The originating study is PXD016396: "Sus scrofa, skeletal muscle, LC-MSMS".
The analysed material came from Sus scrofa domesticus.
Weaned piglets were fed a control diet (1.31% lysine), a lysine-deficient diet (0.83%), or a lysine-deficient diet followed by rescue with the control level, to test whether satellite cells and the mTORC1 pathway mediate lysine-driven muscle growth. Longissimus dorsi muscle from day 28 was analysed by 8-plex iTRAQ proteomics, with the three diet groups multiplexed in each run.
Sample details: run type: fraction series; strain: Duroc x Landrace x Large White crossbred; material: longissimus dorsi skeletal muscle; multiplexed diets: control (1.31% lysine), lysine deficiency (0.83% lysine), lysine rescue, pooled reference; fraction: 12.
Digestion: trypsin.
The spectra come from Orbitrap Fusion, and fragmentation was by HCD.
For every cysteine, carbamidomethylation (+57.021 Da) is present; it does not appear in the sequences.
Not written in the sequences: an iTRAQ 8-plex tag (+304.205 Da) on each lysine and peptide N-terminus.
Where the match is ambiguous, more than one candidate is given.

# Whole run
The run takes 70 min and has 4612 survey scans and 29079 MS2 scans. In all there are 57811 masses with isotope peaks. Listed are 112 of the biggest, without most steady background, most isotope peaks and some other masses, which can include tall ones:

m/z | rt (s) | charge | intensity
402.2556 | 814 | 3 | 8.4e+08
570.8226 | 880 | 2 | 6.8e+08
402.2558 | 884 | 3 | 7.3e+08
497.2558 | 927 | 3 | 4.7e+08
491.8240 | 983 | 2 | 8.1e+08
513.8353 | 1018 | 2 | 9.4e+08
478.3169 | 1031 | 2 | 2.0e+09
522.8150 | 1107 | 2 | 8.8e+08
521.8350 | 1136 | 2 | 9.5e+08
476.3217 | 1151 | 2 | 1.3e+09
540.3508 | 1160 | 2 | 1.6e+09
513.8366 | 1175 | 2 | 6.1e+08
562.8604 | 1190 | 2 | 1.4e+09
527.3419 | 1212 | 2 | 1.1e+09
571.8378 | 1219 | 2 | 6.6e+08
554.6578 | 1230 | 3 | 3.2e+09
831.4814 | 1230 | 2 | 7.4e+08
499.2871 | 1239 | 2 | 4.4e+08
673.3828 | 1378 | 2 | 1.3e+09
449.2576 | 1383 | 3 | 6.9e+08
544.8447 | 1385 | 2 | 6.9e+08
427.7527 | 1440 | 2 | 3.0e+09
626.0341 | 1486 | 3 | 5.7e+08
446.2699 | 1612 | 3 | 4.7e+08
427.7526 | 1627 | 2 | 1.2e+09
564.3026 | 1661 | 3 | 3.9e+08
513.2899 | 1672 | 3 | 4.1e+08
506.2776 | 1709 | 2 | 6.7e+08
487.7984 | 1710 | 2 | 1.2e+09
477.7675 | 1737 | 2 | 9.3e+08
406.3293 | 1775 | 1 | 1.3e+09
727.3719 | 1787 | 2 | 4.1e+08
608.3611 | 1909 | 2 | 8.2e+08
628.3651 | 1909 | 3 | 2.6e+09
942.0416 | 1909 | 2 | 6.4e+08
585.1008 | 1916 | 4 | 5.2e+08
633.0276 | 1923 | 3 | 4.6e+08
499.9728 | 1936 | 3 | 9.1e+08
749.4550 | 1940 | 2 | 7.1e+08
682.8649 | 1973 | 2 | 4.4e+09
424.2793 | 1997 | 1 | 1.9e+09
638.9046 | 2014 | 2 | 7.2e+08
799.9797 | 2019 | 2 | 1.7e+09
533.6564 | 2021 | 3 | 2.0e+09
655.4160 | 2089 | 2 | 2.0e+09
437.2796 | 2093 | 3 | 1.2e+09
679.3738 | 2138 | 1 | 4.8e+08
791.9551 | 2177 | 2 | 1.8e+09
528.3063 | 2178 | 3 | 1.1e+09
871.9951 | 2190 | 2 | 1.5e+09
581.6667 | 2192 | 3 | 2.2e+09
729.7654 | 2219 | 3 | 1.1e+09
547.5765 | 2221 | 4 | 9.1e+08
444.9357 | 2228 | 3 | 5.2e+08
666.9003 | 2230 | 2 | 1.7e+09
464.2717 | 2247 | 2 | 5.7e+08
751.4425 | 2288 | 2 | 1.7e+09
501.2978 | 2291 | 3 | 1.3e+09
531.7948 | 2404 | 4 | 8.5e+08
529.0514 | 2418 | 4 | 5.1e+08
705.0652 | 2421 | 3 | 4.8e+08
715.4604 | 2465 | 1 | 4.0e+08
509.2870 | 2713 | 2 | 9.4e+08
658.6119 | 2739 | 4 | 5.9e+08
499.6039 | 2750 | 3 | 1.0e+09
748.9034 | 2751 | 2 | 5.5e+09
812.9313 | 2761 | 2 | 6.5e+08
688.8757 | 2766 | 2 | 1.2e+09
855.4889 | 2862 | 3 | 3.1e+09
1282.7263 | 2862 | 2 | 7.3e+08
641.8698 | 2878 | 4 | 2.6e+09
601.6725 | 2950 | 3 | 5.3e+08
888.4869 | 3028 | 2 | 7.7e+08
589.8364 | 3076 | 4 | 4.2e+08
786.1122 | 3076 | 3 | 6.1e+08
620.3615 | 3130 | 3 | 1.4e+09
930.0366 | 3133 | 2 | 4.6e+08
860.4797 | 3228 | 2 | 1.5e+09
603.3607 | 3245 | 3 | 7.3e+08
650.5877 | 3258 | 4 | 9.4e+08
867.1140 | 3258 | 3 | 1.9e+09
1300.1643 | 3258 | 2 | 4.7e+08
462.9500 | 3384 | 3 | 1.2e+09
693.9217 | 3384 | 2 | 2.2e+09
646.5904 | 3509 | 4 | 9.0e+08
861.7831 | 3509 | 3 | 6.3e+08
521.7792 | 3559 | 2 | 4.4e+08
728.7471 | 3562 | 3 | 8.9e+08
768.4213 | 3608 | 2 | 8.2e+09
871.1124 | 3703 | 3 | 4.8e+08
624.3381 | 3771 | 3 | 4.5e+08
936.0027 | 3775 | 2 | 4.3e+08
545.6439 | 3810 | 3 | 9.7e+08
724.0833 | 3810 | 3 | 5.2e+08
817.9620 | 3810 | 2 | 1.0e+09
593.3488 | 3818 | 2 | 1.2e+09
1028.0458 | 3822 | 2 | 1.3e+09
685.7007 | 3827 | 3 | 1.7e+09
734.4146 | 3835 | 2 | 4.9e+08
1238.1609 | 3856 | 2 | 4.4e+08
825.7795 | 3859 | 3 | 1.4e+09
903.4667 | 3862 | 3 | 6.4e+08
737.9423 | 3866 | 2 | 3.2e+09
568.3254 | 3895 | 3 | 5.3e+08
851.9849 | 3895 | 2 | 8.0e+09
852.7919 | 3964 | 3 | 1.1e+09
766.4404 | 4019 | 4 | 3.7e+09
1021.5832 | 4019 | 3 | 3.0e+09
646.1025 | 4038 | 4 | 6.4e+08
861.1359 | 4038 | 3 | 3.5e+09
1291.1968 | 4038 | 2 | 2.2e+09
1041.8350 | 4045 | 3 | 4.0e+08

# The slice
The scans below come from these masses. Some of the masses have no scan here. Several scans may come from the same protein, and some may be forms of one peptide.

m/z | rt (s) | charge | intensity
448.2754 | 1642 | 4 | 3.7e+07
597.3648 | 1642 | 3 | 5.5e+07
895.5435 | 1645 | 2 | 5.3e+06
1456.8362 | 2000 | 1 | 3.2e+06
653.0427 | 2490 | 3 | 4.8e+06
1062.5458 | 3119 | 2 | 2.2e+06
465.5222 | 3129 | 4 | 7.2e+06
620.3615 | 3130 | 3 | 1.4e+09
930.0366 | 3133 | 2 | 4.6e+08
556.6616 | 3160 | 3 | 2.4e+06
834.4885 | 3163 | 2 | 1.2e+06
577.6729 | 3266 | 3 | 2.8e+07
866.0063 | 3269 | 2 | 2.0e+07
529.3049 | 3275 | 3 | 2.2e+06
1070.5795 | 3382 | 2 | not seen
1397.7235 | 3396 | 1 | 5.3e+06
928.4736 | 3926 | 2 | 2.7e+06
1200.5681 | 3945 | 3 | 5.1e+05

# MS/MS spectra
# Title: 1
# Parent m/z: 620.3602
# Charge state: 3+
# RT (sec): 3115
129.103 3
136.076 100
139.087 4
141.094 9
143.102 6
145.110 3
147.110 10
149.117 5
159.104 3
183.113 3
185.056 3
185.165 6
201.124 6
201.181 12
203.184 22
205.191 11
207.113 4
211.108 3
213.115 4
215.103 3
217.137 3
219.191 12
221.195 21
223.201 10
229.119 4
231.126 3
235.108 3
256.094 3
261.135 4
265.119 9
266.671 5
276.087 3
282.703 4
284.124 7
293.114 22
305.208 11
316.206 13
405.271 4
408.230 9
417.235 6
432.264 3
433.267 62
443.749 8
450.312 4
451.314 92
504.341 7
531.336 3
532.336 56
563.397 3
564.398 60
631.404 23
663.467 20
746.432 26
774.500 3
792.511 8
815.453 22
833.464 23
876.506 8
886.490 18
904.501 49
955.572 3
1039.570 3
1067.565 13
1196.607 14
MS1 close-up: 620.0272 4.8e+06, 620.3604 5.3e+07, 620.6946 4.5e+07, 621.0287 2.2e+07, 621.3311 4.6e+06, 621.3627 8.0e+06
Fragment matches: 136.076: immonium Y; 201.124: internal EV-CO; 207.113: internal AY-CO; 211.108: internal EV-H2O; 215.103: internal VD; 229.119: internal EV; 235.108: internal AY; 265.119: internal YE-CO; 282.703: y2++; 293.114: internal YE; 405.271: a1; 433.267: b1; 451.314: y1; 504.341: a2; 532.336: b2; 564.398: y2; 631.404: b3; 663.467: y3; 746.432: b4; 774.500: y4-H2O; 792.511: y4; 815.453: b5-H2O; 833.464: b5; 876.506: a6; 886.490: b6-H2O; 904.501: b6; 955.572: y5; 1039.570: a7; 1067.565: b7; 1196.607: b8
Proposed peptide: QVVDSAYEVIK 0.99
From: L-lactate dehydrogenase A chain (LDHA, P00339)

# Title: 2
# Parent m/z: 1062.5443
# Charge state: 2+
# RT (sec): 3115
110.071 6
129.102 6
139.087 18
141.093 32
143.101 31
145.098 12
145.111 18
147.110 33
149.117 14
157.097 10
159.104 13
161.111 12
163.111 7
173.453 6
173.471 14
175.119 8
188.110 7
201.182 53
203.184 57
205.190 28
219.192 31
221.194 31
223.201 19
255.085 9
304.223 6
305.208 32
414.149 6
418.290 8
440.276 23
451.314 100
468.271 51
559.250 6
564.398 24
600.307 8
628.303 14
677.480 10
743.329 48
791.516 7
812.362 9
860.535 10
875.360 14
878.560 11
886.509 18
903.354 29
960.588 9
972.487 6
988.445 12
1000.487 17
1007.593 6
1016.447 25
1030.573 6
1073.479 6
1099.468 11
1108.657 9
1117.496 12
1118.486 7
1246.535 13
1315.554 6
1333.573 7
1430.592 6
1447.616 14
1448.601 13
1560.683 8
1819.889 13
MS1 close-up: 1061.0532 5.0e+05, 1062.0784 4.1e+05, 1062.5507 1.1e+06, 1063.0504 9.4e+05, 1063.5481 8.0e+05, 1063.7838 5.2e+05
Fragment matches: 440.276: a1; 451.314: y1; 468.271: b1; 564.398: y2; 600.307: a2; 628.303: b2; 677.480: y3; 743.329: b3; 791.516: y4; 860.535: y5-H2O; 875.360: a4; 878.560: y5; 903.354: b4; 988.445: a5; 1007.593: y6; 1016.447: b5; 1099.468: b6-H2O; 1108.657: y7; 1117.496: b6; 1246.535: b7; 1315.554: b8-H2O; 1333.573: b8; 1430.592: b9-NH3; 1447.616: b9; 1560.683: b10
Proposed peptide: YCDCLTESNLIK 0.99
From: Protein-glutamine gamma-glutamyltransferase 2 (TGM2, A0A0B8RZZ6)

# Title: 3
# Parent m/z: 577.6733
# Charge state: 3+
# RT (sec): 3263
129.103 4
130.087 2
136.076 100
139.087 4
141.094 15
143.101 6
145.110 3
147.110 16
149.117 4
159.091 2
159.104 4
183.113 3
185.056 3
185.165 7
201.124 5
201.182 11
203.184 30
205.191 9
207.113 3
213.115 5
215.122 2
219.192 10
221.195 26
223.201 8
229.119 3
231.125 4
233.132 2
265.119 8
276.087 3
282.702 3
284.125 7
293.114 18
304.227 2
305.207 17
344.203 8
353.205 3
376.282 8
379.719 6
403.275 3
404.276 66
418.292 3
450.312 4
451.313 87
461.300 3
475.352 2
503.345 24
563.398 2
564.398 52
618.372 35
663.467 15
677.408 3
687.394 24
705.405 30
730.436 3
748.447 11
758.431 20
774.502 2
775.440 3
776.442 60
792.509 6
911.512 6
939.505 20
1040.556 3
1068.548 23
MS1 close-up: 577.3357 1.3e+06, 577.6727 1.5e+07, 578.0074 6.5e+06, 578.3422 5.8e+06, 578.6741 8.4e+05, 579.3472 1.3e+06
Compared with scan 1, the neutral mass is about 128.06 Da lighter. Recurring here: that scan's y1, y2, y2++, y3 and y4. Moved by the same mass: scan 1's b2 to 404.276 (b1 here), b3 to 503.345 (b2 here), b4 to 618.372 (b3 here), b5 to 705.405 (b4 here), b6 to 776.442 (b5 here).
Fragment matches: 136.076: immonium Y; 201.124: internal EV-CO; 229.119: internal EV; 265.119: internal YE-CO; 282.702: y2++; 293.114: internal YE; 376.282: a1; 404.276: b1; 451.313: y1; 475.352: a2; 503.345: b2; 564.398: y2; 618.372: b3; 663.467: y3; 677.408: a4; 687.394: b4-H2O; 705.405: b4; 748.447: a5; 758.431: b5-H2O; 774.502: y4-H2O; 776.442: b5; 792.509: y4; 911.512: a6; 939.505: b6; 1040.556: a7; 1068.548: b7
Proposed peptide: VVDSAYEVIK 0.99
From: L-lactate dehydrogenase A chain (LDHA, P00339)

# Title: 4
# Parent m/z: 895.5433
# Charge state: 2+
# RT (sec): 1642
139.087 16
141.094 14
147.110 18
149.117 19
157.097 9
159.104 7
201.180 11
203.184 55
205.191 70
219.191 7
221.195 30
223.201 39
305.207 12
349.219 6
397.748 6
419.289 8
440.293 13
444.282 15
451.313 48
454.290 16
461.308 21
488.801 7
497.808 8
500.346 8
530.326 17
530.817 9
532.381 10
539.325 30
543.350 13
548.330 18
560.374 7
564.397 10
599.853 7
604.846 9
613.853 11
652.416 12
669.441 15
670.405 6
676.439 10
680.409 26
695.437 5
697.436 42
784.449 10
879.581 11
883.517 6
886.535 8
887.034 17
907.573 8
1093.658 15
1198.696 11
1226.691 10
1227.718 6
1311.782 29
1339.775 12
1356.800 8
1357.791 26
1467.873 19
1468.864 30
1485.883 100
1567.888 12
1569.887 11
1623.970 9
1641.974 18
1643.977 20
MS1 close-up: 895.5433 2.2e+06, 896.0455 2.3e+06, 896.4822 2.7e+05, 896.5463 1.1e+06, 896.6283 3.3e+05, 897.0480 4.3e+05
Fragment matches: 451.313: y1; 454.290: b5++; 461.308: b1; 488.801: b6-H2O++; 497.808: b6++; 532.381: a2; 539.325: b7-H2O++; 543.350: b2-NH3; 548.330: b7++; 560.374: b2; 564.397: y2; 604.846: b8-H2O++; 613.853: b8++; 669.441: a3; 680.409: b3-NH3; 695.437: y3; 697.436: b3; 879.581: a5; 883.517: y5; 886.535: precursor-H2O++; 887.034: precursor-NH3++; 907.573: b5; 1093.658: y7; 1198.696: a8; 1226.691: b8; 1311.782: y9-H2O; 1339.775: b9
Proposed peptide: RVHPISTMIK 0.99
From: L-lactate dehydrogenase A chain (LDHA, P00339)

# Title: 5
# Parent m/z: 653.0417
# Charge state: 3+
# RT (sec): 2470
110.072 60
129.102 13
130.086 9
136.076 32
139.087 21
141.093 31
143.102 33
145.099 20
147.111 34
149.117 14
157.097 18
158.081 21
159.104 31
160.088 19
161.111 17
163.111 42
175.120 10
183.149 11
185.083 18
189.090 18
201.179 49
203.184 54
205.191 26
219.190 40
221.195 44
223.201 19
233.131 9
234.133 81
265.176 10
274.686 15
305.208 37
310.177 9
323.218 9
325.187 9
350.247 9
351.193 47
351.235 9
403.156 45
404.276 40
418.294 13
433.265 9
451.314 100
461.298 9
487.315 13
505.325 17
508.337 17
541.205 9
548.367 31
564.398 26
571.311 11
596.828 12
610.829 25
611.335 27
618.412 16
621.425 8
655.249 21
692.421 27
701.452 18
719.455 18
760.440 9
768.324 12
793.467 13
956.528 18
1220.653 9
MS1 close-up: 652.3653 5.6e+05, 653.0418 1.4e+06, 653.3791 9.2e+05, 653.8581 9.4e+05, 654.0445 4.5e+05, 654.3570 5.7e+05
Fragment matches: 110.072: immonium H; 305.208: intact tag; 351.235: y3++; 404.276: b1; 451.314: y1; 487.315: b2-H2O; 505.325: b2; 564.398: y2; 571.311: y7++; 610.829: y8-H2O++; 611.335: y8-NH3++; 618.412: b3; 701.452: y3; 719.455: b4; 1220.653: y8-H2O
Proposed peptide: VTLTPE[-18.0106]EEAHLK 0.30 or VTLTPEE[-18.0106]EAHLK 0.30 or VTLTPEEE[-18.0106]AHLK 0.30
The doubt is over which residue is modified.
From: L-lactate dehydrogenase A chain (LDHA, P00339)

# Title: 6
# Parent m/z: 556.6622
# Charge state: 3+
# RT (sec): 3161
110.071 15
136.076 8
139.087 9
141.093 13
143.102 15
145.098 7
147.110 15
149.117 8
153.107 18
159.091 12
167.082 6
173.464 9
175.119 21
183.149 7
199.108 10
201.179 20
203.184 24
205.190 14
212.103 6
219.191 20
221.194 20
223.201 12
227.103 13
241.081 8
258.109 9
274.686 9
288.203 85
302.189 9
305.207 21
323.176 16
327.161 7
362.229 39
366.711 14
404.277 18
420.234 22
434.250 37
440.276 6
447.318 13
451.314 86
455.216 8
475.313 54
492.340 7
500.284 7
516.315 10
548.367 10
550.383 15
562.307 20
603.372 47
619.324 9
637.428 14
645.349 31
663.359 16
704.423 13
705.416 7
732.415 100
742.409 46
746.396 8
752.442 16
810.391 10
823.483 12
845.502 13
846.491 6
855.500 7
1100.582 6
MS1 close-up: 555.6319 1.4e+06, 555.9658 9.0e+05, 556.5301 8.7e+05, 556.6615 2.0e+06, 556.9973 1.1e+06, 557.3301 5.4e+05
Fragment matches: 362.229: b1; 447.318: a2; 451.314: y1; 475.313: b2; 550.383: y2; 603.372: b3; 637.428: y3; 645.349: y9-NH3++; 704.423: a4; 732.415: b4; 752.442: y4; 823.483: y5; 845.502: b5; 1100.582: b8-H2O
Proposed peptide: GLQEIADSVK 0.99
From: Dihydrolipoamide acetyltransferase component of pyruvate dehydrogenase complex (A0A8D1H897)

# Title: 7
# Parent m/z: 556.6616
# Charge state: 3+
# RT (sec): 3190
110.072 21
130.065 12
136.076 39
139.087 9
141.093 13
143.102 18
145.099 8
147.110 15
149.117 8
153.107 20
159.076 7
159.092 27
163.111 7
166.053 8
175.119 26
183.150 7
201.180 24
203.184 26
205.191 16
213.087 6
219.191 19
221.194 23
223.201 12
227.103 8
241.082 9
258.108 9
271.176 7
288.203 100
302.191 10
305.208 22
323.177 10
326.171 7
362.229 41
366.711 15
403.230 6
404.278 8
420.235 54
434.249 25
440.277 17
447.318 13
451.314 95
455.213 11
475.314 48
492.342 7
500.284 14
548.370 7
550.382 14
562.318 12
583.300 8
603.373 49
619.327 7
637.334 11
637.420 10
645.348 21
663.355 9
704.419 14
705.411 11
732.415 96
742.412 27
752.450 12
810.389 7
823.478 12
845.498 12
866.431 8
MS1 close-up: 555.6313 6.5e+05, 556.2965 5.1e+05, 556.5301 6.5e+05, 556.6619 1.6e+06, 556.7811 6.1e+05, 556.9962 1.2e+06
The same precursor as scan 6 and at about the same time. The peaks in common include that scan's b3, b4, b5, y1, y2, y3, y4 and y5.
Fragment matches: 362.229: b1; 403.230: y5-H2O++; 447.318: a2; 451.314: y1; 475.314: b2; 550.382: y2; 603.373: b3; 637.420: y3; 704.419: a4; 732.415: b4; 752.450: y4; 823.478: y5; 845.498: b5
Proposed peptide: GLQEIADSVK 0.99
From: Dihydrolipoamide acetyltransferase component of pyruvate dehydrogenase complex (A0A8D1H897)

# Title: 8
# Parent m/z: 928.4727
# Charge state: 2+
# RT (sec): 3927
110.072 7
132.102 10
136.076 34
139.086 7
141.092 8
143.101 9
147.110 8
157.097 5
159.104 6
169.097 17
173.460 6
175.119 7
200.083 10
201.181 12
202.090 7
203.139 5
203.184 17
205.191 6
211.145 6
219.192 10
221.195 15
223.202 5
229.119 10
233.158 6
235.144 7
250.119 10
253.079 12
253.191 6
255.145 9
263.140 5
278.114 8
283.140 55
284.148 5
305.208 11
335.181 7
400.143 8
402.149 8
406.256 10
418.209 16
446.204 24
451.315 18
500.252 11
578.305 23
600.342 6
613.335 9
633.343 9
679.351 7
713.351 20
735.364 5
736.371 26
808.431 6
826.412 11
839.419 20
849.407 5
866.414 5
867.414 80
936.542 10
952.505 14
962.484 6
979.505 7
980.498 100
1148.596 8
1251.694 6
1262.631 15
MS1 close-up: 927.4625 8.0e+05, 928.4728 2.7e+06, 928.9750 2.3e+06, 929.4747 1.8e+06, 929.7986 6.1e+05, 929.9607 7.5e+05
Fragment matches: 132.102: y1; 136.076: immonium Y; 203.139: y2; 283.140: internal PAN; 406.256: b1; 446.204: internal PANY; 578.305: b3; 679.351: b4; 736.371: b5; 839.419: a6; 849.407: b6-H2O; 867.414: b6; 952.505: a7; 962.484: b7-H2O; 980.498: b7; 1148.596: b9; 1262.631: b10
Proposed peptide: TGDTGMLPANYVEAI 0.99
From: LIM and SH3 domain protein 1 (LASP1, M3VJZ7)

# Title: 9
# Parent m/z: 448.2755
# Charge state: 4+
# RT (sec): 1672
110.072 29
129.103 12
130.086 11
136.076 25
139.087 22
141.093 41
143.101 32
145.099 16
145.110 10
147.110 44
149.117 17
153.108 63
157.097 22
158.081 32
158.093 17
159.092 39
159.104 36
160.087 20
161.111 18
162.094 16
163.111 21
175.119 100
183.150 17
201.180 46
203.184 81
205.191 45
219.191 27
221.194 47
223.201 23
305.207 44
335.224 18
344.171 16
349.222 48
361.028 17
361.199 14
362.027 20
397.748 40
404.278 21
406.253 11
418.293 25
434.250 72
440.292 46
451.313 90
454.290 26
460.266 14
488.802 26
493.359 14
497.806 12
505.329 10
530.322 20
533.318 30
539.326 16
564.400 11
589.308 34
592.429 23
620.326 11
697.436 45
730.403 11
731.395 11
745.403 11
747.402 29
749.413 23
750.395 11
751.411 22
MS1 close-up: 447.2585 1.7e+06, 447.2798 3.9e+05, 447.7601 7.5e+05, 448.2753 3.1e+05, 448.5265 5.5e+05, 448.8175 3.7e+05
Same neutral mass as scan 4, at another charge and at about the same time. Shared peaks include scan 4's b3, b5++, b6++, y1 and y2.
Fragment matches: 110.072: immonium H; 349.222: b3++; 397.748: b4++; 451.313: y1; 454.290: b5++; 488.802: b6-H2O++; 497.806: b6++; 539.326: b7-H2O++; 564.400: y2; 697.436: b3
Proposed peptide: RVHPISTMIK 0.99
From: L-lactate dehydrogenase A chain (LDHA, P00339)

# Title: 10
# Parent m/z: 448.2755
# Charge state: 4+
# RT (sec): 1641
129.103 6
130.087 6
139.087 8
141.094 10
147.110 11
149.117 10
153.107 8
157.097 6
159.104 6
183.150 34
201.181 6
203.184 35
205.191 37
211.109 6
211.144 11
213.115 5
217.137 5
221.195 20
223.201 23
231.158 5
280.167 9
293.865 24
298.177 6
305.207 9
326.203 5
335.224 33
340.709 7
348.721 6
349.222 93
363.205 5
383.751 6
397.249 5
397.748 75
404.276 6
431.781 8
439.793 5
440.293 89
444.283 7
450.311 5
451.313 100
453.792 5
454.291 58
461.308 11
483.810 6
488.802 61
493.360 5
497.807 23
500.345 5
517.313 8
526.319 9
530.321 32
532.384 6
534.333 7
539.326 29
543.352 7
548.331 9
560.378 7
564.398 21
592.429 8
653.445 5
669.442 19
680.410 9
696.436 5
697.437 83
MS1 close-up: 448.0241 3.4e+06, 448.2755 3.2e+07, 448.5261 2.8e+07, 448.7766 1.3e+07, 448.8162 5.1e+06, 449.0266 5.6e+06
Same precursor as scan 9. Recurring here: that scan's b3, b3++, b4++, b5++, b6++, y1 and y2.
Fragment matches: 183.150: internal PI-CO; 211.144: internal PI; 231.158: b1++; 298.177: internal PIS; 340.709: b3-NH3++; 349.222: b3++; 397.748: b4++; 451.313: y1; 454.291: b5++; 461.308: b1; 488.802: b6-H2O++; 497.807: b6++; 532.384: a2; 539.326: b7-H2O++; 543.352: b2-NH3; 548.331: b7++; 560.378: b2; 564.398: y2; 669.442: a3; 680.410: b3-NH3; 697.437: b3
Proposed peptide: RVHPISTMIK 0.99
From: L-lactate dehydrogenase A chain (LDHA, P00339)

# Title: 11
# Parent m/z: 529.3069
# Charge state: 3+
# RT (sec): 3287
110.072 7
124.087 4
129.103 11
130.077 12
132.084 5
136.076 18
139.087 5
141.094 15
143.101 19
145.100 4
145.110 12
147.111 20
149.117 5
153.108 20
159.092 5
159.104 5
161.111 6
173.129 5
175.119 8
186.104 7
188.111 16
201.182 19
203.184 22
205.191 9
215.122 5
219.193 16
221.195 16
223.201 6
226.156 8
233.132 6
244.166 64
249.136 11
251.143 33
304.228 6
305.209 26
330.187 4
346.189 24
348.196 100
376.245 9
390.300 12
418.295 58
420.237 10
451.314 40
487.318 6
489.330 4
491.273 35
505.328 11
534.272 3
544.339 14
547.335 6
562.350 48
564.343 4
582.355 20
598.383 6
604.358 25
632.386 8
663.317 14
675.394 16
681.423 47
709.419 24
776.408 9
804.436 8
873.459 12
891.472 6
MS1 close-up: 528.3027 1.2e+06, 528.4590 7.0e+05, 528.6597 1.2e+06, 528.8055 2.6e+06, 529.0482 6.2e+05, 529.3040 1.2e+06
Fragment matches: 305.209: intact tag; 376.245: b1; 451.314: y1; 491.273: b2; 564.343: y2-H2O; 582.355: y2; 604.358: b3; 675.394: b4; 804.436: b5; 873.459: b6-H2O; 891.472: b6
Proposed peptide: ADLAESIMK 0.99
From: L-lactate dehydrogenase A chain (LDHA, P00339)

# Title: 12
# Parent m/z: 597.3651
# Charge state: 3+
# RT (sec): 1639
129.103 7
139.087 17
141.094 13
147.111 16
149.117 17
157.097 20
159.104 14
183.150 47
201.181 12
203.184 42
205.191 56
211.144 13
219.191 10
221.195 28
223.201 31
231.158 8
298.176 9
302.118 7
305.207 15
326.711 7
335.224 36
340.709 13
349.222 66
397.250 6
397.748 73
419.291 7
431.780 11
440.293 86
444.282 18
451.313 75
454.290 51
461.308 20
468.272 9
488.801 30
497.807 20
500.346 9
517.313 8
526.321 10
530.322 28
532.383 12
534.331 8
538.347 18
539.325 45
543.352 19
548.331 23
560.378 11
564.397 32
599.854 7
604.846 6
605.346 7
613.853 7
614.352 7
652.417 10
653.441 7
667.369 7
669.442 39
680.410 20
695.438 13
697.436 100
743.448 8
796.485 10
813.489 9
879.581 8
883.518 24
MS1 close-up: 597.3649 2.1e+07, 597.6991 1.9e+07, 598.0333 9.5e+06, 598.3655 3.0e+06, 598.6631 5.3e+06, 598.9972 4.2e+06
Same neutral mass as scan 9, at another charge. The peaks in common include that scan's b3, b3++, b4++, b5++, b6++, y1 and y2.
Fragment matches: 183.150: internal PI-CO; 211.144: internal PI; 231.158: b1++; 298.176: internal PIS; 340.709: b3-NH3++; 349.222: b3++; 397.748: b4++; 451.313: y1; 454.290: b5++; 461.308: b1; 488.801: b6-H2O++; 497.807: b6++; 532.383: a2; 539.325: b7-H2O++; 543.352: b2-NH3; 548.331: b7++; 560.378: b2; 564.397: y2; 604.846: b8-H2O++; 605.346: b8-H2O++ iso1; 613.853: b8++; 614.352: b8++ iso1; 669.442: a3; 680.410: b3-NH3; 695.438: y3; 697.436: b3; 796.485: y4; 883.518: y5
Proposed peptide: RVHPISTMIK 0.99
From: L-lactate dehydrogenase A chain (LDHA, P00339)

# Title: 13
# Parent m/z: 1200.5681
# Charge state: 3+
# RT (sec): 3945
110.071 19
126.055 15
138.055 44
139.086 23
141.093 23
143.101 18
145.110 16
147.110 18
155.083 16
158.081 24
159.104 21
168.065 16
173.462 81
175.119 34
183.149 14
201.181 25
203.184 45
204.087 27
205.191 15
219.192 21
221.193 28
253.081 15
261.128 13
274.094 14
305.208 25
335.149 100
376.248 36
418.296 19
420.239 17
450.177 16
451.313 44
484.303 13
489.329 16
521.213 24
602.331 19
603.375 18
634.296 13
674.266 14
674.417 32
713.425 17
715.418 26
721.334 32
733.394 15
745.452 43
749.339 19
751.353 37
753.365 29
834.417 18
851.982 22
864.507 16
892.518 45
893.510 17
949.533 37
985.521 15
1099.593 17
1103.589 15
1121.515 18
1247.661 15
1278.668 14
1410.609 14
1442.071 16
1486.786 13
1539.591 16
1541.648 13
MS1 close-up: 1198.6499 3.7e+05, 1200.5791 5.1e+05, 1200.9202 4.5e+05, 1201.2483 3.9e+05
Fragment matches: 175.119: y1; 335.149: y2; 376.248: b1; 450.177: y3; 489.329: b2; 521.213: y4; 603.375: b4; 634.296: y5; 674.417: b5; 721.334: y6; 745.452: b6; 834.417: y7; 892.518: b7; 949.533: b8; 1121.515: y10; 1247.661: b12; 1410.609: y12
Proposed peptide: ALGGAAFGPGSGPIM[+15.9949]LDEVECEGTELSLADCR 0.98
From: Galectin-3-binding protein (A0A8D0T0P5)

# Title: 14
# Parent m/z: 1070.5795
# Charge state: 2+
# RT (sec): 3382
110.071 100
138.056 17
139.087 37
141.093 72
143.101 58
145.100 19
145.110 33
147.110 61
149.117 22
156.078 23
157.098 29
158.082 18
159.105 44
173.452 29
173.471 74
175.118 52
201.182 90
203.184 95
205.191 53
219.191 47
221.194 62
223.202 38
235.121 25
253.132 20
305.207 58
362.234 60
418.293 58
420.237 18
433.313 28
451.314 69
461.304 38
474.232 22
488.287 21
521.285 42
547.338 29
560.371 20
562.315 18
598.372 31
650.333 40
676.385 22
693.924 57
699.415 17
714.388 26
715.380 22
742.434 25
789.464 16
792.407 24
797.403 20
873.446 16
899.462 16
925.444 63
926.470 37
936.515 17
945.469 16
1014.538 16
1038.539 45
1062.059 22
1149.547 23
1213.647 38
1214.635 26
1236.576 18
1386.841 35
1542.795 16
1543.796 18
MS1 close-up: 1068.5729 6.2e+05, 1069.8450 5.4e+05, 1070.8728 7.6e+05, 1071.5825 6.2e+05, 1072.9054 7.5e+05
Fragment matches: 110.071: immonium H; 175.118: y1; 362.234: b1; 433.313: a2; 461.304: b2; 488.287: y4; 598.372: b3; 699.415: b4; 714.388: y6; 1062.059: precursor-NH3++; 1213.647: y11; 1542.795: y14; 1543.796: y14 iso1
Proposed peptide: GVHTLDLSGELPEALER 0.50 or GVHTLDLSGEIPEALER 0.50
Leucine and isoleucine cannot be told apart here.
From: Galectin-3-binding protein (A0A8D0T0P5)

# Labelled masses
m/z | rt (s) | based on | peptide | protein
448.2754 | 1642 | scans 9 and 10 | RVHPISTMIK | LDHA
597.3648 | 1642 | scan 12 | RVHPISTMIK | LDHA
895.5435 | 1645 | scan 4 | RVHPISTMIK | LDHA
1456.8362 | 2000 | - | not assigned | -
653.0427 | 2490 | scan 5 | VTLTPE[-18.0106]EEAHLK (site uncertain) | LDHA
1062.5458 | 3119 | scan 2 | YCDCLTESNLIK | TGM2
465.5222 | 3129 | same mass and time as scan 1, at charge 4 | QVVDSAYEVIK | LDHA
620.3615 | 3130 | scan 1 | QVVDSAYEVIK | LDHA
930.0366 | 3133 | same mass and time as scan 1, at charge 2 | QVVDSAYEVIK | LDHA
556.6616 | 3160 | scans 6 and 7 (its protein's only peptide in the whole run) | GLQEIADSVK | Dihydrolipoamide acetyltransferase component of pyruvate dehydrogenase complex (A0A8D1H897) (rests on one peptide)
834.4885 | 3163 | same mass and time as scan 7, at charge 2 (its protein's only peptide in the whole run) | GLQEIADSVK | Dihydrolipoamide acetyltransferase component of pyruvate dehydrogenase complex (A0A8D1H897) (rests on one peptide)
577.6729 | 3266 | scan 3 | VVDSAYEVIK | LDHA
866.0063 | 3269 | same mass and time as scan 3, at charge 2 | VVDSAYEVIK | LDHA
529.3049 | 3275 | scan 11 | ADLAESIMK | LDHA
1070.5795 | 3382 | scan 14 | GVHTLDLSGELPEALER (I or L uncertain) | Galectin-3-binding protein (A0A8D0T0P5)
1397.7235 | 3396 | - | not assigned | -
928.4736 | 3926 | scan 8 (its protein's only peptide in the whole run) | TGDTGMLPANYVEAI | LASP1 (rests on one peptide)
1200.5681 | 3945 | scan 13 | ALGGAAFGPGSGPIM[+15.9949]LDEVECEGTELSLADCR | Galectin-3-binding protein (A0A8D0T0P5)

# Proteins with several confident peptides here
- Scans 1, 3, 4, 5, 9, 10, 11 and 12: 5 peptides of L-lactate dehydrogenase A chain (LDHA, P00339). These scans cover residues 233-243, 257-265, 269-278 and 306-317 of its 332 residues.
- Scans 13 and 14: 2 peptides of Galectin-3-binding protein (A0A8D0T0P5). These scans cover residues 155-186 and 211-227 of its 634 residues.